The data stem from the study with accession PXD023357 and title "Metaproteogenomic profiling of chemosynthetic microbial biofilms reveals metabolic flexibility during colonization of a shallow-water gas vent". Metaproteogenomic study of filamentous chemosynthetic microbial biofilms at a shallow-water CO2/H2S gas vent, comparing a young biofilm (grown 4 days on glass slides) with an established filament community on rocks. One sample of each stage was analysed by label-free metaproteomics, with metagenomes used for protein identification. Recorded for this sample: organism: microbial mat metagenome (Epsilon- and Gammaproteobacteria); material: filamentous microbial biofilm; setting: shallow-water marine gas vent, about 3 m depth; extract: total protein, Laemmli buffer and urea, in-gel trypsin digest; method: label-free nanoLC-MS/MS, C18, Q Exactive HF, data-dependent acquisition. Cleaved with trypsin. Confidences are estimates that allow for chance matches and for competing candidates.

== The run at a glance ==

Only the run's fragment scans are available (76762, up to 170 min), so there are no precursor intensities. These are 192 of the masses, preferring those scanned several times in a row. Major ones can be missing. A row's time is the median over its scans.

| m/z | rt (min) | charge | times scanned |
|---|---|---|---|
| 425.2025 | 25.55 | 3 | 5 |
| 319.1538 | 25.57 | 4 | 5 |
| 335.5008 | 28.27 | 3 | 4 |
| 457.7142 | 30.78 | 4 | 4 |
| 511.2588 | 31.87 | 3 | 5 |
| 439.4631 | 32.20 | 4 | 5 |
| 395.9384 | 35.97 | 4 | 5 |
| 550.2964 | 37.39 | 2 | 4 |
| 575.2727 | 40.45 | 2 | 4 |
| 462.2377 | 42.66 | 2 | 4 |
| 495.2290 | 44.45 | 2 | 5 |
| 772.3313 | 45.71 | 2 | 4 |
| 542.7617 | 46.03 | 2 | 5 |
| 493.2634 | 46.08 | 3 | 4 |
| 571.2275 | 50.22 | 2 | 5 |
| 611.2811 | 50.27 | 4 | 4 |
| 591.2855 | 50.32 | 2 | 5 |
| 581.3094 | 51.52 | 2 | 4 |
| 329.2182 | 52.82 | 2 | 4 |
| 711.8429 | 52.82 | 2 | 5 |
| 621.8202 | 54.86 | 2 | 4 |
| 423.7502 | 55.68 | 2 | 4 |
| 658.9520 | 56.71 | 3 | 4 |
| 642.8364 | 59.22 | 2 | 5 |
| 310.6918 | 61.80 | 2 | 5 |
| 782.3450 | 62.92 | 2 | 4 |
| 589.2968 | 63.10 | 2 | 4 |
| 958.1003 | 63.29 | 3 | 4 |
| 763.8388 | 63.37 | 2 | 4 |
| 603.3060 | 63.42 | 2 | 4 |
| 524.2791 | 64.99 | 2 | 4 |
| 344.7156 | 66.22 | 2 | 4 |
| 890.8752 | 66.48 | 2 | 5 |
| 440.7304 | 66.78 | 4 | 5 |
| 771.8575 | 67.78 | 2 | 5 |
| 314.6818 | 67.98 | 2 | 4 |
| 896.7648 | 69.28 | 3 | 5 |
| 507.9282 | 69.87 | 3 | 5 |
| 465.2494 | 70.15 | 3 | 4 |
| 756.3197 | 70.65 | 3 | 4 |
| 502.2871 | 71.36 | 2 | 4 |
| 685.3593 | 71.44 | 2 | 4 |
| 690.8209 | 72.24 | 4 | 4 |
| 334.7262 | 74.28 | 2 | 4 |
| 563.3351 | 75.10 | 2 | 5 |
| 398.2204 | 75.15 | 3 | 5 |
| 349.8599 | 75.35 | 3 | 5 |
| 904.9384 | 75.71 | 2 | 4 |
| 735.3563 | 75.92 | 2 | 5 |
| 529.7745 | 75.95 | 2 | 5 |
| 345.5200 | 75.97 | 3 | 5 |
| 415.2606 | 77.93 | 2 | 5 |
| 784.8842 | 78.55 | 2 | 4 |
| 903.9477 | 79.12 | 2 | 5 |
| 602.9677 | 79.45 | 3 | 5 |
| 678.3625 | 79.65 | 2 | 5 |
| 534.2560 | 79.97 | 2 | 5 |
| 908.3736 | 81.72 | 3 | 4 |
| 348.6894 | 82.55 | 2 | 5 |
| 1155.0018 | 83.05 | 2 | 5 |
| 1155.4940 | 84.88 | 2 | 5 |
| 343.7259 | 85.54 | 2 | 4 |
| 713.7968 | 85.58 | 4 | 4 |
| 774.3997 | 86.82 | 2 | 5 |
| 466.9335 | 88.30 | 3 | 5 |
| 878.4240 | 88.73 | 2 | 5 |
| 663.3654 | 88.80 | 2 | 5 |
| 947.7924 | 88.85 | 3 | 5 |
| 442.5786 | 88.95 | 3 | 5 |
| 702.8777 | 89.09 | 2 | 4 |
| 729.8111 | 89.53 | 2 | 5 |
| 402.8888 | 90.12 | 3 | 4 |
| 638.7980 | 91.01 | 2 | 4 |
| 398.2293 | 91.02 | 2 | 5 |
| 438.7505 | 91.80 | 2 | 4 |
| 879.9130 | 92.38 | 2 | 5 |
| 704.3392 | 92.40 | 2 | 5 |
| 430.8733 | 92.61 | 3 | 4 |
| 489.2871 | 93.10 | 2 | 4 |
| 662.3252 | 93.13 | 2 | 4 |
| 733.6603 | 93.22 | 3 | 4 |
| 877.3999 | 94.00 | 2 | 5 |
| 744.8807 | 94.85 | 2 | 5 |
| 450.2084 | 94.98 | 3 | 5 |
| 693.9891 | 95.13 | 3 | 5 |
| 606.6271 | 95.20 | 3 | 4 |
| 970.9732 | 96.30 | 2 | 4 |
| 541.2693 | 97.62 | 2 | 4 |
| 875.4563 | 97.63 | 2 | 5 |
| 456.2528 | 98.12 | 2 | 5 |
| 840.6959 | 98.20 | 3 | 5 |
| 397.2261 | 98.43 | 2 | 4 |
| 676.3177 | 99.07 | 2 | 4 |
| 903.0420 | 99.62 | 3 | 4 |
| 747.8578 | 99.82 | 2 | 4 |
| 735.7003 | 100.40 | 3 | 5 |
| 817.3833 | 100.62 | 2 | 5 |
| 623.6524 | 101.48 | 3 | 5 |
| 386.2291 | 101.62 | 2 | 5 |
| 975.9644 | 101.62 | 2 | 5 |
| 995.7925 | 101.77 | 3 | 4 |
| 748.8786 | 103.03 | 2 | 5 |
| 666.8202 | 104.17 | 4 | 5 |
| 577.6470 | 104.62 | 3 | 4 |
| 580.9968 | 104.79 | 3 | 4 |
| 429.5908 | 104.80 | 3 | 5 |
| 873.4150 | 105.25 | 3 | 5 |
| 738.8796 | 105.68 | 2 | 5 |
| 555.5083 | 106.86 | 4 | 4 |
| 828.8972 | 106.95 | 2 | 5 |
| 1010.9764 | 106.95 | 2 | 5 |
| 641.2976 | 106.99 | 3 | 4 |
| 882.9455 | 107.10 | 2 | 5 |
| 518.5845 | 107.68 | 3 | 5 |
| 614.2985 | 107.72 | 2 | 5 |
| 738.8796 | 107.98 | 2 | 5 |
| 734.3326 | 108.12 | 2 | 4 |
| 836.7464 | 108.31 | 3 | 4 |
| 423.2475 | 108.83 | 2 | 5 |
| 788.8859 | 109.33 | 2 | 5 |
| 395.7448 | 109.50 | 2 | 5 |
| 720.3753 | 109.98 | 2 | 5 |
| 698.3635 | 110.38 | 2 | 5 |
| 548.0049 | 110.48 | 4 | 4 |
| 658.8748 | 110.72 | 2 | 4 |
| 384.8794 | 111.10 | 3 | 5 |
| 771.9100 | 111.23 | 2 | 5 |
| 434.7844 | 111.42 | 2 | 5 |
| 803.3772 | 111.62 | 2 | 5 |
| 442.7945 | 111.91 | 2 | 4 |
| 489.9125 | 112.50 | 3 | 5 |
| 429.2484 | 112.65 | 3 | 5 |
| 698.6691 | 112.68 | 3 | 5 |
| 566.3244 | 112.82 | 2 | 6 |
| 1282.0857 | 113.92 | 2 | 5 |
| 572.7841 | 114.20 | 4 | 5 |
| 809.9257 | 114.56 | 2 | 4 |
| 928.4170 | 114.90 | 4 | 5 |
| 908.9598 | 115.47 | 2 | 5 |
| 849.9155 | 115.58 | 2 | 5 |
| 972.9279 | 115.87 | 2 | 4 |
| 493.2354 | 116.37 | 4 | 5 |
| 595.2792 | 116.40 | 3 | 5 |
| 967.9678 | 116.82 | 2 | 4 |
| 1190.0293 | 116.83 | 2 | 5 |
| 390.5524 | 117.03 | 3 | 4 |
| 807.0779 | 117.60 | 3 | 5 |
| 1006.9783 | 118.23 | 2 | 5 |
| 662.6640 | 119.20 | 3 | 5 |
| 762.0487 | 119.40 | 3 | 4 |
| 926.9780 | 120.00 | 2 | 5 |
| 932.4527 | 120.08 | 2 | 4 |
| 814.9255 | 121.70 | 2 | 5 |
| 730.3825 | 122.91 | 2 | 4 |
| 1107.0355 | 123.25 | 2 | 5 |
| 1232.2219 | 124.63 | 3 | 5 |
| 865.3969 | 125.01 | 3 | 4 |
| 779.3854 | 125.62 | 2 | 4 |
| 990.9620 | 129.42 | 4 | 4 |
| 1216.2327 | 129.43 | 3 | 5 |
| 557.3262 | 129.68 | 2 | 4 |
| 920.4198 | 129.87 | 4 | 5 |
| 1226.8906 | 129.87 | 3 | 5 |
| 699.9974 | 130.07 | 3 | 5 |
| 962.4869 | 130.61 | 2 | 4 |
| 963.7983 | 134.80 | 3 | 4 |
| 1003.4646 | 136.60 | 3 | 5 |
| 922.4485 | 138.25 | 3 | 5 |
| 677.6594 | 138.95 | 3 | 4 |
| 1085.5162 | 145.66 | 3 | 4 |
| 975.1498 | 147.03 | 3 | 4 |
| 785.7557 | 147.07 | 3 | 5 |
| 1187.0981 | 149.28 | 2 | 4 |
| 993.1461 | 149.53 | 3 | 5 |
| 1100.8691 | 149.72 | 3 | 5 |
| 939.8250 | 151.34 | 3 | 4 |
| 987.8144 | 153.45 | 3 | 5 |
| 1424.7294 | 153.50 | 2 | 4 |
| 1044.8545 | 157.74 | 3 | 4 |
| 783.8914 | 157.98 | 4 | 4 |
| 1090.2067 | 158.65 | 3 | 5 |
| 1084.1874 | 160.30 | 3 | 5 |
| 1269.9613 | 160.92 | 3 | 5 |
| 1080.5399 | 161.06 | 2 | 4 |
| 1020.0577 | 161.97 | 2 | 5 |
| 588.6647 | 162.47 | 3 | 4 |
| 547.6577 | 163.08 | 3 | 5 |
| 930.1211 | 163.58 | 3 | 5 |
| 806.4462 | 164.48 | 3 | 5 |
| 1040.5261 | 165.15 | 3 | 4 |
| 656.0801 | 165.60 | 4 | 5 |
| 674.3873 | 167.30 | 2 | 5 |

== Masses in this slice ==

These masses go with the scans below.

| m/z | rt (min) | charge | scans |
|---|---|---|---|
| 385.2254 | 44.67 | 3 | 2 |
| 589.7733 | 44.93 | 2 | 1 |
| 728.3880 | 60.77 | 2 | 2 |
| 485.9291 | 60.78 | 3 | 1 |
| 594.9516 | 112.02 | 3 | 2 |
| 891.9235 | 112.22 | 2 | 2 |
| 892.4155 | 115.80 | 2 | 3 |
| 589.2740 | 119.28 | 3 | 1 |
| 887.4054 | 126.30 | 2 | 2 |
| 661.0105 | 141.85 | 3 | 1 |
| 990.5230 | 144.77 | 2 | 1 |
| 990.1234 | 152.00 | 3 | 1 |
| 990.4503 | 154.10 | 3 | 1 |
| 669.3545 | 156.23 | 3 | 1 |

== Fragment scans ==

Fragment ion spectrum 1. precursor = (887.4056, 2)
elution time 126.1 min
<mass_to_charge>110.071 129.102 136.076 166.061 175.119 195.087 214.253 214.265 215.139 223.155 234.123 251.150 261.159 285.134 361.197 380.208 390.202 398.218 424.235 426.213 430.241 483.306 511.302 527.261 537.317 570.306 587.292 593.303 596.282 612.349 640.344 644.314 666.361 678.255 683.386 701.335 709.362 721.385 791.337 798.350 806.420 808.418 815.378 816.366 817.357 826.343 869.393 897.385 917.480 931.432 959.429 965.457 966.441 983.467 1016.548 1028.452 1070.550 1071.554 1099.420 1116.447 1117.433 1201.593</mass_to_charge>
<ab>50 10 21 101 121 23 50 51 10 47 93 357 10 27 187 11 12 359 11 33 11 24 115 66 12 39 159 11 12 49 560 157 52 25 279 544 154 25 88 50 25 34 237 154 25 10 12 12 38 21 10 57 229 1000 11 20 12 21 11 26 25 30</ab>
Suggested sequence: IHFLEC[+47.9847]PANGGPEWR (90%)
Peak labels: 983.467 = y9, 640.344 = b5, 701.335 = y6, 398.218 = b3, 251.150 = b2, 815.378 = y7, 966.441 = y9-NH3, 361.197 = y2, 587.292 = y4, 644.314 = y5, 175.119 = y1, 511.302 = b4, 791.337 = b6, 527.261 = int. HFLE, 965.457 = y9-H2O, 798.350 = y7-NH3, 110.071 = Imm-H, 612.349 = a5, 223.155 = a2, 285.134 = int. HF, 1116.447 = y10-H2O, 1117.433 = y10-NH3, 483.306 = a4, 931.432 = a8, 390.202 = int. FLE, 869.393 = y8-NH3, 380.208 = b3-H2O, 959.429 = b8, 261.159 = int. FL

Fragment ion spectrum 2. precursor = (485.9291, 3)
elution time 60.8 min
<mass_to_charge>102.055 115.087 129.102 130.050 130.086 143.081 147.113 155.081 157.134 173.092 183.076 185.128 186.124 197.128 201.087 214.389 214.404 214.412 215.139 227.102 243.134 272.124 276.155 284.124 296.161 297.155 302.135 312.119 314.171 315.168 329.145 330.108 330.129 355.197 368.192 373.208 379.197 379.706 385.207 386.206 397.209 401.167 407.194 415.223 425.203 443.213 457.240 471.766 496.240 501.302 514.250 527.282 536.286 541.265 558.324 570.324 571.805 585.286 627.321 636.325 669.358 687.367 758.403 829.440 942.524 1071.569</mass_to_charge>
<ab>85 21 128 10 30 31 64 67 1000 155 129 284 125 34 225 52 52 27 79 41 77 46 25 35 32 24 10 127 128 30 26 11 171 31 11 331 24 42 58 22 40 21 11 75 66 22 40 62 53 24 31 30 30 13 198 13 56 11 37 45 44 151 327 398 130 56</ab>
Suggested sequence: AIEAELAAEGKPEK (99%)
Peak labels: 157.134 = a2, 829.440 = y8, 373.208 = y3, 758.403 = y7, 185.128 = b2, 201.087 = int. EA, 558.324 = y5, 330.129 = int. EAE, 173.092 = int. EA-CO, 687.367 = y6, 942.524 = y9, 183.076 = int. EA-H2O, 129.102 = y1-H2O, 314.171 = b3, 312.119 = int. EAE-H2O, 186.124 = int. GK, 102.055 = Imm-E, 215.139 = int. IE-CO, 243.134 = int. IE, 415.223 = y8²⁺, 147.113 = y1, 471.766 = y9²⁺, 385.207 = b4, 571.805 = y11²⁺, 1071.569 = y10, 496.240 = b5-H2O, 272.124 = int. AAE, 636.325 = y12²⁺, 669.358 = y6-H2O, 379.706 = y7²⁺, 227.102 = int. PE, 627.321 = y12-H2O²⁺, 296.161 = b3-H2O, 143.081 = int. AA, 514.250 = b5, 355.197 = y3-H2O, 536.286 = y10²⁺, 527.282 = y10-H2O²⁺, 130.086 = y1-NH3, 315.168 = int. EGK, 329.145 = int. AAEG, 276.155 = y2, 501.302 = y4, 297.155 = int. EGK-H2O, 443.213 = int. IEAE, 386.206 = int. AEGK, 115.087 = int. AA-CO

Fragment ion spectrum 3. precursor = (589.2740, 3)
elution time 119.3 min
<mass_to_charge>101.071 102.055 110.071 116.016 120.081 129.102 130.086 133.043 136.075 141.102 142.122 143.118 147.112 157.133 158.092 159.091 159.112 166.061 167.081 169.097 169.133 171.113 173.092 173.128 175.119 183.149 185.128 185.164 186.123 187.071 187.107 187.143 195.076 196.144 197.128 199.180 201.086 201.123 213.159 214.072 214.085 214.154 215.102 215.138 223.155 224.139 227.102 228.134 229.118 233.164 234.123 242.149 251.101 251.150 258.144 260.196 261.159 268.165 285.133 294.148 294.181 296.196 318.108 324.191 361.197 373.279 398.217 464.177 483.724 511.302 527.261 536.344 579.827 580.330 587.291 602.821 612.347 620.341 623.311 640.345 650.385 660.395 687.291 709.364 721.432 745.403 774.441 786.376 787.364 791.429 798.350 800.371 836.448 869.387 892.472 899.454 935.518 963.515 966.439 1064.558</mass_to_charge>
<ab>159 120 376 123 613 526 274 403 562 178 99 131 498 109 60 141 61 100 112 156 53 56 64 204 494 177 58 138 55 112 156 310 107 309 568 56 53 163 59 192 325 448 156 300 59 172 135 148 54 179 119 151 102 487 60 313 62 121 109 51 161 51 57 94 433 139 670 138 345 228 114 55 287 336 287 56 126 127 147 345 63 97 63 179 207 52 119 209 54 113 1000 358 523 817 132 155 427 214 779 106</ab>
Relative to scan 1, the neutral mass is about 8.00 Da lighter. The peaks in common include scan 1's b2, b3, b4, b5, y1, y2 and y4.
Suggested sequence: IHFLEC[+57.0215]PAN[-17.0265]GGPEWR (70%)
Peak labels: 798.350 = y7, 869.387 = y8, 966.439 = y9, 398.217 = b3, 120.081 = Imm-F, 175.119 = y1, 251.150 = b2, 361.197 = y2, 133.043 = Imm-C(cam), 110.071 = Imm-H, 800.371 = b6, 640.345 = b5, 483.724 = y9²⁺, 587.291 = y4, 511.302 = b4, 159.091 = Imm-W, 612.347 = a5, 102.055 = Imm-E, 527.261 = int. HFLE, 158.092 = y1-NH3, 223.155 = a2, 294.148 = y4²⁺

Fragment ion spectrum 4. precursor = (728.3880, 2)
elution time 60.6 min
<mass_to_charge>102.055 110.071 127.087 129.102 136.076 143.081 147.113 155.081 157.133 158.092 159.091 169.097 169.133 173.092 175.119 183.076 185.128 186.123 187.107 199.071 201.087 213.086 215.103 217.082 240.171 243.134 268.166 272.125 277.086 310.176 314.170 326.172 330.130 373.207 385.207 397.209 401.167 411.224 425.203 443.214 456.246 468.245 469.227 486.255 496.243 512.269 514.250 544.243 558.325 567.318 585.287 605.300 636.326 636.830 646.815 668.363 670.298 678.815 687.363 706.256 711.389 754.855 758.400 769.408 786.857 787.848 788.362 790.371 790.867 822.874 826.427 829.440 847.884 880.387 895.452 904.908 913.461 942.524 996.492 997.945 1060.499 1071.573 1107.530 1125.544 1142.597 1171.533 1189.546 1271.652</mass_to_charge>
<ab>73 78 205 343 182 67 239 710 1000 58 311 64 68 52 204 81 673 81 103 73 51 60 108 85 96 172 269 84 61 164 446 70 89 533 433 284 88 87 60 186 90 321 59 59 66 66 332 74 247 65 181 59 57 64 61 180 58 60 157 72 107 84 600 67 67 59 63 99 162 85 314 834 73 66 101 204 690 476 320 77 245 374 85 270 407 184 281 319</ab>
Same neutral mass as scan 2, in a different charge state and at about the same time. Recurring here: scan 2's y3, y5, y6, y7, y8, y9, y10 and y12²⁺.
Suggested sequence: AIEAELAAEGKPEK (99%)
Peak labels: 157.133 = a2, 829.440 = y8, 185.128 = b2, 758.400 = y7, 373.207 = y3, 942.524 = y9, 314.170 = b3, 385.207 = b4, 1142.597 = y11, 1071.573 = y10, 129.102 = y1-H2O, 514.250 = b5, 1271.652 = y12, 558.325 = y5, 147.113 = y1, 443.214 = int. IEAE, 243.134 = int. IE, 687.363 = y6, 330.130 = int. EAE, 272.125 = int. AAE, 183.076 = int. EA-H2O, 186.123 = int. GK, 102.055 = Imm-E, 143.081 = int. AA, 769.408 = b8, 496.243 = b5-H2O, 636.830 = y12²⁺ M+1, 646.815 = b13-NH3²⁺, 486.255 = a5, 636.326 = y12²⁺, 173.092 = int. EA-CO, 201.087 = int. EA

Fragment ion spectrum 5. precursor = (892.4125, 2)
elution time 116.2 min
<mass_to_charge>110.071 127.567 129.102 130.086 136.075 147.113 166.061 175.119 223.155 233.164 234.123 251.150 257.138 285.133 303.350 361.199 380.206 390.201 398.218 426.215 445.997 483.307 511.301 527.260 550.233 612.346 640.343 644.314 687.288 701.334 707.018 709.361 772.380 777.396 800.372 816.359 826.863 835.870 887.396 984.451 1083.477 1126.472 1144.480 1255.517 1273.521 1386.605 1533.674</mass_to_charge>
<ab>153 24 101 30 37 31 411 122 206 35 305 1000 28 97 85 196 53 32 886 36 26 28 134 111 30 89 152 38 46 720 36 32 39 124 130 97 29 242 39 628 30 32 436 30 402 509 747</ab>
Relative to scan 1, the neutral mass is about 10.01 Da heavier. Shared peaks include scan 1's b2, b3, b4, b5, y1, y2, y5 and y6.
Suggested sequence: IHFLEC[+57.0215]PAN[+0.9840]GGPEWR (99%)
Peak labels: 251.150 = b2, 398.218 = b3, 1533.674 = y13, 701.334 = y6, 984.451 = y9, 1386.605 = y12, 1144.480 = y10, 1273.521 = y11, 835.870 = y14²⁺, 223.155 = a2, 361.199 = y2, 110.071 = Imm-H, 640.343 = b5, 511.301 = b4, 800.372 = b6, 175.119 = y1, 527.260 = int. HFLE, 285.133 = int. HF, 816.359 = y7, 612.346 = a5, 380.206 = b3-H2O, 887.396 = y8, 772.380 = a6, 644.314 = y5, 1126.472 = y10-H2O, 390.201 = int. FLE, 1255.517 = y11-H2O, 550.233 = int. FLEC[+57.0215], 826.863 = y14-H2O²⁺, 483.307 = a4, 257.138 = int. HF-CO

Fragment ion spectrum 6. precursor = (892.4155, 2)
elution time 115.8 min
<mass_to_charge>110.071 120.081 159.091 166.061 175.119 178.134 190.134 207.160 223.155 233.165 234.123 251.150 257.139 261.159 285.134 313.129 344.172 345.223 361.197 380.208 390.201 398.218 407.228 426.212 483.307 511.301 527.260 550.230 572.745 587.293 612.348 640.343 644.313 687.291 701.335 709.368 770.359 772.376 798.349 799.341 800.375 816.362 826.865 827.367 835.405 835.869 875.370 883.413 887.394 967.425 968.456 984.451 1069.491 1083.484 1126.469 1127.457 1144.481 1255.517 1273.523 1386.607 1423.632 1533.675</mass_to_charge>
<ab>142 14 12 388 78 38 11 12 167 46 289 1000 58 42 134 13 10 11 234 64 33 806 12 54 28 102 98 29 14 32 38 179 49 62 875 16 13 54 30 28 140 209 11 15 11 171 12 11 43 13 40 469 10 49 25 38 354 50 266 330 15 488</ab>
The same precursor as scan 5 and at about the same time. Shared peaks include scan 5's y7, y8, y9, y10, y11, y12, y13 and y14²⁺.
Suggested sequence: IHFLEC[+57.0215]PAN[+0.9840]GGPEWR (99%)
Peak labels: 251.150 = b2, 701.335 = y6, 398.218 = b3, 1533.675 = y13, 984.451 = y9, 1144.481 = y10, 1386.607 = y12, 1273.523 = y11, 361.197 = y2, 816.362 = y7, 640.343 = b5, 835.869 = y14²⁺, 223.155 = a2, 110.071 = Imm-H, 800.375 = b6, 285.134 = int. HF, 511.301 = b4, 527.260 = int. HFLE, 175.119 = y1, 380.208 = b3-H2O, 257.139 = int. HF-CO, 772.376 = a6, 1255.517 = y11-H2O, 1083.484 = b9, 644.313 = y5, 233.165 = int. FL-CO, 887.394 = y8, 261.159 = int. FL, 968.456 = b8, 612.348 = a5, 1127.457 = y10-NH3, 390.201 = int. FLE, 587.293 = y4, 798.349 = y7-H2O, 550.230 = int. FLEC[+57.0215], 799.341 = y7-NH3, 483.307 = a4, 1126.469 = y10-H2O, 1423.632 = b13, 827.367 = y14-H2O²⁺ M+1, 120.081 = Imm-F, 572.745 = y10²⁺, 967.425 = y9-NH3, 159.091 = Imm-W, 883.413 = prec-H2O²⁺, 826.865 = y14-H2O²⁺, 344.172 = y2-NH3

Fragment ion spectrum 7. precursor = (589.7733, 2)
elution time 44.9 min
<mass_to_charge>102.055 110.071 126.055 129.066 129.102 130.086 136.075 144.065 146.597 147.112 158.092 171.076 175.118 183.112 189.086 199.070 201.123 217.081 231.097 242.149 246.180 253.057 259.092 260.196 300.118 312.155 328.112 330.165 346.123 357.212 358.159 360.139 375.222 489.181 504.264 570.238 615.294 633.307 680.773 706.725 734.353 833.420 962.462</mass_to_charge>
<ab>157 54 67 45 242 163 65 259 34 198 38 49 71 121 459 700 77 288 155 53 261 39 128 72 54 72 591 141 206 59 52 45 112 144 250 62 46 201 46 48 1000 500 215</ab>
Suggested sequence: no peptide assigned

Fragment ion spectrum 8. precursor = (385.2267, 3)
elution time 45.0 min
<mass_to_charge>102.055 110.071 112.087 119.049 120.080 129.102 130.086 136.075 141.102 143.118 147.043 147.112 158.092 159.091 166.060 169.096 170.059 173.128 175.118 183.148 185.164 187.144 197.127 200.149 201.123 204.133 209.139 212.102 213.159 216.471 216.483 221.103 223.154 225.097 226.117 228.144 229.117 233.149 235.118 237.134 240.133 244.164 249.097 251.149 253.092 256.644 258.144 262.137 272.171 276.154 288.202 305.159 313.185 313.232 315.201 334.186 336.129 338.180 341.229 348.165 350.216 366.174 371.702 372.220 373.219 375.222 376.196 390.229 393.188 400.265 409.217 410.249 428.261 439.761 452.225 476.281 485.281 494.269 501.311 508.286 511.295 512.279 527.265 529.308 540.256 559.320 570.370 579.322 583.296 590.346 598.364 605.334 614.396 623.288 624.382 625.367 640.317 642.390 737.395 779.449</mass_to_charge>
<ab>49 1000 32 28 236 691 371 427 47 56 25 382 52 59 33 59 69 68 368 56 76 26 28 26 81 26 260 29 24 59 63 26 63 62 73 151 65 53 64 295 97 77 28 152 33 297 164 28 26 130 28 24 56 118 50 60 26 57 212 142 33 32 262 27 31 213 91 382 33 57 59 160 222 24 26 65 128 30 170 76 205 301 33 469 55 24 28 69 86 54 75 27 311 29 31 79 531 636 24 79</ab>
Suggested sequence: RALSTLHVEK (99%)
Peak labels: 110.071 = Imm-H, 129.102 = y1-H2O, 642.390 = b6, 529.308 = b5, 147.112 = y1, 390.229 = b7²⁺, 130.086 = y1-NH3, 614.396 = a6, 512.279 = y4, 256.644 = y4²⁺, 237.134 = int. HV, 209.139 = int. HV-CO, 428.261 = b4, 375.222 = y3, 341.229 = b3, 511.295 = b5-H2O, 501.311 = a5, 258.144 = y2-H2O, 410.249 = b4-H2O, 251.149 = int. LH, 228.144 = b2, 348.165 = int. HVE-H2O, 276.154 = y2, 313.232 = a3, 201.123 = int. LS, 625.367 = y5, 779.449 = b7, 173.128 = int. LS-CO, 229.117 = int. VE, 223.154 = int. LH-CO, 400.265 = a4, 313.185 = y5²⁺, 102.055 = Imm-E, 350.216 = int. LHV, 366.174 = int. HVE, 112.087 = Imm-R-NH3, 624.382 = b6-H2O, 494.269 = y4-H2O, 200.149 = a2, 439.761 = b8²⁺

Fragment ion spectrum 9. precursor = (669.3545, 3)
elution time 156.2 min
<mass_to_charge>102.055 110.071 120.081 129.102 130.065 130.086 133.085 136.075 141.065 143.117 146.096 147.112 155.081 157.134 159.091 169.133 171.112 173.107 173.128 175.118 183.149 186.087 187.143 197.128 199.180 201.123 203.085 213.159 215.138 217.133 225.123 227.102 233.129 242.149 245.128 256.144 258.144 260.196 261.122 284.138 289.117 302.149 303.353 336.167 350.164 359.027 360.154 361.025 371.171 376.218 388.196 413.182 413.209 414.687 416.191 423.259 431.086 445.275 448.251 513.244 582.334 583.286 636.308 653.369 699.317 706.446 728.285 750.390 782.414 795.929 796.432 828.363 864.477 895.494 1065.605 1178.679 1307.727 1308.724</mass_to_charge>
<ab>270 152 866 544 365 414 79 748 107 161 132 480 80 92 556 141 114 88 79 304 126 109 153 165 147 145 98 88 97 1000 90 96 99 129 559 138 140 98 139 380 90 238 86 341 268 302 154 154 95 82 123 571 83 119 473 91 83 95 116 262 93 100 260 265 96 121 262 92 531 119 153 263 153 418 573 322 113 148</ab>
Suggested sequence: [+26.0157]-FAGNPWELGLIEAHNALK (90%)
Peak labels: 217.133 = a2, 120.081 = Imm-F, 1065.605 = y10, 413.182 = int. PWE, 245.128 = b2, 159.091 = Imm-W, 129.102 = y1-H2O, 782.414 = y7, 147.112 = y1, 416.191 = b4, 895.494 = y8, 130.086 = y1-NH3, 284.138 = b3-H2O, 1178.679 = y11, 102.055 = Imm-E, 653.369 = y6, 828.363 = b7, 513.244 = b5, 302.149 = b3, 143.117 = int. LG-CO, 796.432 = y14²⁺ M+1, 110.071 = Imm-H, 1308.724 = y12 M+1, 146.096 = a1, 388.196 = a4, 795.929 = y14²⁺, 448.251 = y8²⁺, 171.112 = int. LG, 1307.727 = y12, 186.087 = int. NA, 583.286 = int. PWELG, 260.196 = y2, 699.317 = b6, 445.275 = y4, 582.334 = y5

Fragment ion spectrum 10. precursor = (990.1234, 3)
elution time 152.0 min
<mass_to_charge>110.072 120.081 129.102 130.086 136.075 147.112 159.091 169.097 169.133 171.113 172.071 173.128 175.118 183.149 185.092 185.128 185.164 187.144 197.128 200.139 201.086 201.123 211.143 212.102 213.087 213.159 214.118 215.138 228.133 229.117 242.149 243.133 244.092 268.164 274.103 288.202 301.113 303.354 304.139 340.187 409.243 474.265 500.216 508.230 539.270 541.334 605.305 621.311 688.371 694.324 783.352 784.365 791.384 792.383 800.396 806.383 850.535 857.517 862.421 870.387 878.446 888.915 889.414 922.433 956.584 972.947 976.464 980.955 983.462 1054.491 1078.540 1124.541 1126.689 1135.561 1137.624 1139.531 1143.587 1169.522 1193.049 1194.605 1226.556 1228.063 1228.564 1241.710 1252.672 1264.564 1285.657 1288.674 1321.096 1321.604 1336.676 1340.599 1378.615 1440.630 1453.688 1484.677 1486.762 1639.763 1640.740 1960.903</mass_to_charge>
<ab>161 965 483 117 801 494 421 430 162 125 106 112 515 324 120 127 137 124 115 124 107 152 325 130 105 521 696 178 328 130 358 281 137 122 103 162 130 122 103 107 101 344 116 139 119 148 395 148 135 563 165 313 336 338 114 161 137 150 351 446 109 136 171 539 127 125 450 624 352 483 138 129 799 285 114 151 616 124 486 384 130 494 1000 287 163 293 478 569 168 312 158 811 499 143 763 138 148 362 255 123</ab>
Suggested sequence: VNNGEAEFFPSHWINSYNAWMGELR (99%)
Peak labels: 1228.564 = y20²⁺ M+1, 120.081 = Imm-F, 1340.599 = y11, 136.075 = Imm-Y, 1453.688 = y12, 214.118 = b2, 980.955 = y16²⁺, 175.118 = y1, 1228.063 = y20²⁺, 1054.491 = y17²⁺, 976.464 = y8, 159.091 = Imm-W, 605.305 = y5, 1639.763 = y13, 862.421 = y7, 474.265 = y4, 792.383 = y6 M+1, 791.384 = y6, 1321.604 = y22²⁺ M+1, 889.414 = y14²⁺ M+1, 1321.096 = y22²⁺, 288.202 = y2, 110.072 = Imm-H, 1139.531 = y9, 621.311 = int. PSHWI, 508.230 = int. PSHW, 1484.677 = prec²⁺, 888.915 = y14²⁺, 301.113 = int. NGE, 1226.556 = y10, 1960.903 = y16
Probable co-eluting peptide: KIDLAPLVESADFSPAFDALSSSVM[+15.9949]ESK, 3+, precursor 990.82. Ions: 147.112 = y1, 541.334 = b5, 783.352 = y7, 850.535 = b8, 870.387 = y8, 983.462 = y9, 1252.672 = b12

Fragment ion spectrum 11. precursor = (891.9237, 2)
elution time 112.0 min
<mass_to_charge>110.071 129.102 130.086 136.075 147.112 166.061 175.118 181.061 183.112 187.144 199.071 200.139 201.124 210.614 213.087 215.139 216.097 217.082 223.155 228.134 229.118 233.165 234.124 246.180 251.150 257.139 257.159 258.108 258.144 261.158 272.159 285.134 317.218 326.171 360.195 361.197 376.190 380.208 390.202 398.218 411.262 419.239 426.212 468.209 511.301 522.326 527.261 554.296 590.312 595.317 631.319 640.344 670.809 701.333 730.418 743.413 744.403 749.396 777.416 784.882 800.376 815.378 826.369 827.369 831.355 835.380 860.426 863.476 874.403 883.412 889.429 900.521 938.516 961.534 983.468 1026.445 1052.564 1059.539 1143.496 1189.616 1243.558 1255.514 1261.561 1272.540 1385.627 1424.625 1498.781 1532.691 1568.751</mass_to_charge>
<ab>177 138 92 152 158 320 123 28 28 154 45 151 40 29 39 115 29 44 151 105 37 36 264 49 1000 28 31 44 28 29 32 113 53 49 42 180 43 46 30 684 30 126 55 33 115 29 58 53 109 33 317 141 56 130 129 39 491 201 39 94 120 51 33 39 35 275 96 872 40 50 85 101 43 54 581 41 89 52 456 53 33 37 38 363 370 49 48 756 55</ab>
Relative to scan 5, the neutral mass is about 0.98 Da lighter. Recurring here: scan 5's b2, b3, b4, b5, b6, y1, y2 and y6. Shifted by that mass: that scan's y7 to 815.378, y9 to 983.468, y10 to 1143.496, y11 to 1272.540, y12 to 1385.627.
Suggested sequence: IHFLEC[+57.0215]PANGGPEWR (99%)
Peak labels: 251.150 = b2, 1532.691 = y13, 398.218 = b3, 983.468 = y9, 1143.496 = y10, 1385.627 = y12, 1272.540 = y11, 835.380 = y14²⁺, 361.197 = y2, 110.071 = Imm-H, 223.155 = a2, 640.344 = b5, 701.333 = y6, 175.118 = y1, 800.376 = b6, 511.301 = b4, 285.134 = int. HF, 527.261 = int. HFLE, 815.378 = y7, 883.412 = prec-NH3²⁺, 380.208 = b3-H2O, 1255.514 = y11-NH3, 233.165 = int. FL-CO, 826.369 = y14-H2O²⁺, 390.202 = int. FLE, 261.158 = int. FL, 257.139 = int. HF-CO

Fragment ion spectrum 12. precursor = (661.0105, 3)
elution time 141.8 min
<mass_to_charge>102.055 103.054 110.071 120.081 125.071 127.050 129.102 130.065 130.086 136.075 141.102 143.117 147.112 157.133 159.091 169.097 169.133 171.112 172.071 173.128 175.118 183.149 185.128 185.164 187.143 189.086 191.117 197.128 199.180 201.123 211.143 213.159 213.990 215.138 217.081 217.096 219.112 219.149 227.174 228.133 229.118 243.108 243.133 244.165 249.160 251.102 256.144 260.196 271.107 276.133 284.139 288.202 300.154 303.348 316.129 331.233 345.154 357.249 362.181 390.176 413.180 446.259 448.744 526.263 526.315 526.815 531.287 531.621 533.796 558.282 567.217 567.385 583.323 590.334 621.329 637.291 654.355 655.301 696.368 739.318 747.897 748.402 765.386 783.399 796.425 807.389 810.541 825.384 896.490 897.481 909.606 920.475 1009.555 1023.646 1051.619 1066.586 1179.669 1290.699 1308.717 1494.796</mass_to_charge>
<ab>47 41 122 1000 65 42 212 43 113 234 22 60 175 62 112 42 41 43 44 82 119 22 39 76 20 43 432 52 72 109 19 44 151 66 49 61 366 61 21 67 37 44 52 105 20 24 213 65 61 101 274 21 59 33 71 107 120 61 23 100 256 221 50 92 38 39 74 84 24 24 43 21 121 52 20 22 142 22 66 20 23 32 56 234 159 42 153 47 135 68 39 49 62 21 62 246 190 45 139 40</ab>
Suggested sequence: FAGNPWELGLIEAHN[+0.9840]ALK (99%)
Peak labels: 120.081 = Imm-F, 191.117 = a2, 219.112 = b2, 284.139 = int. PW, 413.180 = int. PWE, 1066.586 = y10, 783.399 = y7, 446.259 = y4, 256.144 = int. PW-CO, 129.102 = y1-H2O, 1179.669 = y11, 147.112 = y1, 796.425 = y14²⁺, 654.355 = y6, 1308.717 = y12, 110.071 = Imm-H, 583.323 = y5, 130.086 = y1-NH3, 159.091 = Imm-W, 331.233 = y3, 276.133 = b3, 390.176 = b4, 526.263 = int. PWEL, 199.180 = int. LI-CO, 316.129 = int. WE, 696.368 = int. PWELGL, 215.138 = int. EL-CO, 260.196 = y2, 157.133 = int. AL-CO, 1009.555 = y9, 143.117 = int. LG-CO, 300.154 = int. ELG, 765.386 = y7-H2O, 590.334 = y11²⁺, 243.133 = int. EL, 448.744 = y8²⁺, 102.055 = Imm-E, 1290.699 = y12-H2O, 243.108 = int. AGN, 172.071 = int. GN, 171.112 = int. LG, 1494.796 = y13, 185.128 = int. AL, 748.402 = y13²⁺ M+1, 533.796 = y10²⁺, 362.181 = a4, 747.897 = y13²⁺, 655.301 = b6-H2O, 227.174 = int. LI

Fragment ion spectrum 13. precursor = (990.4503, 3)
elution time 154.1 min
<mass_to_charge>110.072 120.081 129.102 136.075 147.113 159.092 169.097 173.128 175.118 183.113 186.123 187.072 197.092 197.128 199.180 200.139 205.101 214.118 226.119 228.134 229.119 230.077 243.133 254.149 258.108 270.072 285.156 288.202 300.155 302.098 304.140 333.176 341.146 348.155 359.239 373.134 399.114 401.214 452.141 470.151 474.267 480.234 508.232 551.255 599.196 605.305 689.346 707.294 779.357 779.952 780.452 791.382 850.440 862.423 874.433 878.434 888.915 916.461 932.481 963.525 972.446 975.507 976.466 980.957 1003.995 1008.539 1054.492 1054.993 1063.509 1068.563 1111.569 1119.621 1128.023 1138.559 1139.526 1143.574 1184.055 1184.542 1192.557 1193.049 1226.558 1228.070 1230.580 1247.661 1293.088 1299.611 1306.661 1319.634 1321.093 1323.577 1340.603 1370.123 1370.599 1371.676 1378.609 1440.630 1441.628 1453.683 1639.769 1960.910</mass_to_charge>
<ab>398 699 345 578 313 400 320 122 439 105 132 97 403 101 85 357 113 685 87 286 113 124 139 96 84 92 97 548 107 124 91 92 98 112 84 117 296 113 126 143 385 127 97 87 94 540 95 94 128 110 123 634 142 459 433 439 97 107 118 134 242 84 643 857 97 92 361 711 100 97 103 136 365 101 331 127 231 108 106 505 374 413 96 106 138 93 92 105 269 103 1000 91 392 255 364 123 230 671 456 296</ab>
Compared with scan 10, the neutral mass is about 0.98 Da heavier. The peaks in common include scan 10's y12, y13, y14²⁺, y16, y16²⁺, y17²⁺, y20²⁺ and y22²⁺.
Suggested sequence: VNN[+0.9840]GEAEFFPSHWINSYNAWMGELR (90%)
Peak labels: 1340.603 = y11, 980.957 = y16²⁺, 1054.993 = y17²⁺ M+1, 120.081 = Imm-F, 214.118 = b2, 1453.683 = y12, 976.466 = y8, 791.382 = y6, 136.075 = Imm-Y, 288.202 = y2, 605.305 = y5, 862.423 = y7, 1639.769 = y13, 175.118 = y1, 1228.070 = y20²⁺, 197.092 = b2-NH3, 159.092 = Imm-W, 110.072 = Imm-H, 474.267 = y4, 1226.558 = y10, 1128.023 = y18²⁺, 1378.609 = y23²⁺, 1054.492 = y17²⁺, 200.139 = int. IN-CO, 1139.526 = y9, 1960.910 = y16, 228.134 = int. IN, 1321.093 = y22²⁺, 972.446 = y16-NH3²⁺, 243.133 = int. EL, 186.123 = a2, 230.077 = int. NN[+0.9840], 302.098 = int. N[+0.9840]GE, 373.134 = int. N[+0.9840]GEA, 348.155 = int. AEF, 300.155 = int. GEL, 1192.557 = y19²⁺, 1323.577 = y11-NH3, 187.072 = int. GE, 888.915 = y14²⁺, 508.232 = int. PSHW, 258.108 = int. GEA

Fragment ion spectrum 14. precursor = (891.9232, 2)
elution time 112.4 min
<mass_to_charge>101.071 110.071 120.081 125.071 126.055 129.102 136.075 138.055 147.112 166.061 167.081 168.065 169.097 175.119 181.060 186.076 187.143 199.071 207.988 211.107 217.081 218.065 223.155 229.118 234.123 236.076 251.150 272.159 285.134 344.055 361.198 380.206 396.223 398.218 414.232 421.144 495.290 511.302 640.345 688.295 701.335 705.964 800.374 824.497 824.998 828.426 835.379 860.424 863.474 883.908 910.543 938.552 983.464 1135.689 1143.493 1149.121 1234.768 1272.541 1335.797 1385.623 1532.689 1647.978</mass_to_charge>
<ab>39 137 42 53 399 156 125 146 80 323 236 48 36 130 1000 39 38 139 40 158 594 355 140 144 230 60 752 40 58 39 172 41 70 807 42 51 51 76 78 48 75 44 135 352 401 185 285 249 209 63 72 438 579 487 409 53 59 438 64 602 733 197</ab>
The same precursor as scan 11 and at about the same time. Recurring here: that scan's y2, y6, y9, y10, y11, y12, y13 and y14²⁺.
Suggested sequence: IHFLEC[+57.0215]PANGGPEWR (99%)
Peak labels: 398.218 = b3, 251.150 = b2, 1532.689 = y13, 1385.623 = y12, 983.464 = y9, 1272.541 = y11, 1143.493 = y10, 835.379 = y14²⁺, 361.198 = y2, 223.155 = a2, 110.071 = Imm-H, 800.374 = b6, 175.119 = y1, 640.345 = b5, 511.302 = b4, 701.335 = y6, 285.134 = int. HF, 120.081 = Imm-F, 380.206 = b3-H2O, 169.097 = int. PA

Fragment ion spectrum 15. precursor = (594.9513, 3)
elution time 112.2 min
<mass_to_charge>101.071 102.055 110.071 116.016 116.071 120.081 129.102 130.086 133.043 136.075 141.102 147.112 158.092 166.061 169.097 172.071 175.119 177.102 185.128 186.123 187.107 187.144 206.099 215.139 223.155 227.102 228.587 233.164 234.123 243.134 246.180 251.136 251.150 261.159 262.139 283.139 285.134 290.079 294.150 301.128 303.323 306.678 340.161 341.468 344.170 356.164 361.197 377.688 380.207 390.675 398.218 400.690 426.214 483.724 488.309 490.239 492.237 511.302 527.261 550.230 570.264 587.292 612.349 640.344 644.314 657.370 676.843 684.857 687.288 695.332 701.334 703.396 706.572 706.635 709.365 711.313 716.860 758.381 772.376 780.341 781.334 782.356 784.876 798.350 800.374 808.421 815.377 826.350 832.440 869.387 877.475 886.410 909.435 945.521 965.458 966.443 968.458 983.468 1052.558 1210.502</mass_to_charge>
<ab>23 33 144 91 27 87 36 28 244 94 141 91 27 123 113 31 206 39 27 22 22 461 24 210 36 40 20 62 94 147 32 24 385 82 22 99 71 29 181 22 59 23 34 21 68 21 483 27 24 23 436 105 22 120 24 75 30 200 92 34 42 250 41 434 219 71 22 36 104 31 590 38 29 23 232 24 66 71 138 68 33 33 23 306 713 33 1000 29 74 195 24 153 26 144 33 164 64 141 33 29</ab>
The same neutral mass as scan 14, in a different charge state and at about the same time. The peaks in common include that scan's b3, b4, b5, b6, y1, y2, y6 and y9.
Suggested sequence: IHFLEC[+57.0215]PANGGPEWR (99%)
Peak labels: 815.377 = y7, 800.374 = b6, 701.334 = y6, 361.197 = y2, 398.218 = b3, 640.344 = b5, 251.150 = b2, 798.350 = y7-NH3, 587.292 = y4, 133.043 = Imm-C(cam), 644.314 = y5, 215.139 = int. LE-CO, 175.119 = y1, 511.302 = b4, 869.387 = y8-NH3, 294.150 = y4²⁺, 966.443 = y9-NH3, 886.410 = y8, 243.134 = int. LE, 110.071 = Imm-H, 983.468 = y9, 141.102 = int. PA-CO, 772.376 = a6, 483.724 = y9-NH3²⁺, 169.097 = int. PA, 400.690 = b6²⁺, 283.139 = int. PAN, 527.261 = int. HFLE, 120.081 = Imm-F, 261.159 = int. FL, 490.239 = y3, 285.134 = int. HF, 344.170 = y2-NH3, 968.458 = b8, 233.164 = int. FL-CO, 570.264 = b10²⁺, 612.349 = a5, 227.102 = int. PE, 223.155 = a2, 340.161 = int. PANG, 550.230 = int. FLEC[+57.0215], 965.458 = y9-H2O, 782.356 = b6-H2O, 102.055 = Imm-E, 172.071 = int. NG, 492.237 = y9²⁺, 290.079 = int. EC[+57.0215], 158.092 = y1-NH3, 380.207 = b3-H2O

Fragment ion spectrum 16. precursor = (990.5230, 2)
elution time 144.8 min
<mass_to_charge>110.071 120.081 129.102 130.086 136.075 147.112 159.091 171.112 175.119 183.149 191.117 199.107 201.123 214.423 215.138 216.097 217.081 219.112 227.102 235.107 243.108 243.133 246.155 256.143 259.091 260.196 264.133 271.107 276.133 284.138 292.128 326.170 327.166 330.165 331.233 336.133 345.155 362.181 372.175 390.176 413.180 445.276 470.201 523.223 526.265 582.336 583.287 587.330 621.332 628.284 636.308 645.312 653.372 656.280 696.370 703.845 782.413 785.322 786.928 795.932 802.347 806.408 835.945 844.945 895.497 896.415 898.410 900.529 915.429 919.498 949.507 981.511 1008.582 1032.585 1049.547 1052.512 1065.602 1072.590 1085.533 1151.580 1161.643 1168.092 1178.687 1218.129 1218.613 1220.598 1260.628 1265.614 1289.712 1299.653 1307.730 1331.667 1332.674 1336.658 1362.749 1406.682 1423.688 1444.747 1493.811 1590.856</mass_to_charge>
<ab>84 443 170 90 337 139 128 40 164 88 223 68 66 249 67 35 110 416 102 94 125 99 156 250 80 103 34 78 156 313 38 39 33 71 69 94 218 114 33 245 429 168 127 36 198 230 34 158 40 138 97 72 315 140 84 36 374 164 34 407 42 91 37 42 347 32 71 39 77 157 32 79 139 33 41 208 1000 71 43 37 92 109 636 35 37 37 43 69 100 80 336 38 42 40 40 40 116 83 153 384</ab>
Relative to scan 12, the neutral mass is about 0.98 Da lighter. Shared peaks include scan 12's b2, b3, b4, y1, y2 and y3. Shifted by that mass: that scan's y4 to 445.276, y5 to 582.336, y6 to 653.372, y7 to 782.413, y9 to 1008.582.
Suggested sequence: FAGNPWELGLIEAHNALK (99%)
Peak labels: 1065.602 = y10, 1178.687 = y11, 120.081 = Imm-F, 413.180 = int. PWE, 219.112 = b2, 795.932 = y14²⁺, 1590.856 = y14, 782.413 = y7, 895.497 = y8, 1307.730 = y12, 653.372 = y6, 284.138 = int. PW, 256.143 = int. PW-CO, 390.176 = b4, 582.336 = y5, 191.117 = a2, 526.265 = int. PWEL, 129.102 = y1-H2O, 445.276 = y4, 785.322 = b7-NH3, 276.133 = b3, 1493.811 = y13, 656.280 = b6-NH3, 1008.582 = y9, 147.112 = y1, 159.091 = Imm-W, 470.201 = b5-NH3, 243.108 = int. AGN, 362.181 = a4, 260.196 = y2, 1289.712 = y12-H2O, 243.133 = int. EL, 130.086 = y1-NH3, 696.370 = int. PWELGL, 110.071 = Imm-H, 981.511 = prec-H2O²⁺, 915.429 = b8, 898.410 = b8-NH3, 331.233 = y3, 215.138 = int. EL-CO, 1085.533 = b10, 802.347 = b7, 171.112 = int. LG, 786.928 = y14-H2O²⁺, 583.287 = int. PWELG

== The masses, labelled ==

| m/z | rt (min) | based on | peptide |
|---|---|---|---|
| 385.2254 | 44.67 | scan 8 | RALSTLHVEK |
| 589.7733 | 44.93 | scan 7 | unlabelled |
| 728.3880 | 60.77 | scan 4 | AIEAELAAEGKPEK |
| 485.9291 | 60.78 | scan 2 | AIEAELAAEGKPEK |
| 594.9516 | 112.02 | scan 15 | IHFLEC[+57.0215]PANGGPEWR |
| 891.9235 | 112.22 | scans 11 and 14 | IHFLEC[+57.0215]PANGGPEWR |
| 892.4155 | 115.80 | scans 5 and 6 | IHFLEC[+57.0215]PAN[+0.9840]GGPEWR |
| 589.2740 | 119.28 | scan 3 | IHFLEC[+57.0215]PAN[-17.0265]GGPEWR (uncertain) |
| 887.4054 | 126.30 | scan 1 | IHFLEC[+47.9847]PANGGPEWR |
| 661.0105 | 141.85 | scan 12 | FAGNPWELGLIEAHN[+0.9840]ALK |
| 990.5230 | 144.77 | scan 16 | FAGNPWELGLIEAHNALK |
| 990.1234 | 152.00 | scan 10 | VNNGEAEFFPSHWINSYNAWMGELR |
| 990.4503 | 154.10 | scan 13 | VNN[+0.9840]GEAEFFPSHWINSYNAWMGELR |
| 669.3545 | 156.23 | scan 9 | [+26.0157]-FAGNPWELGLIEAHNALK |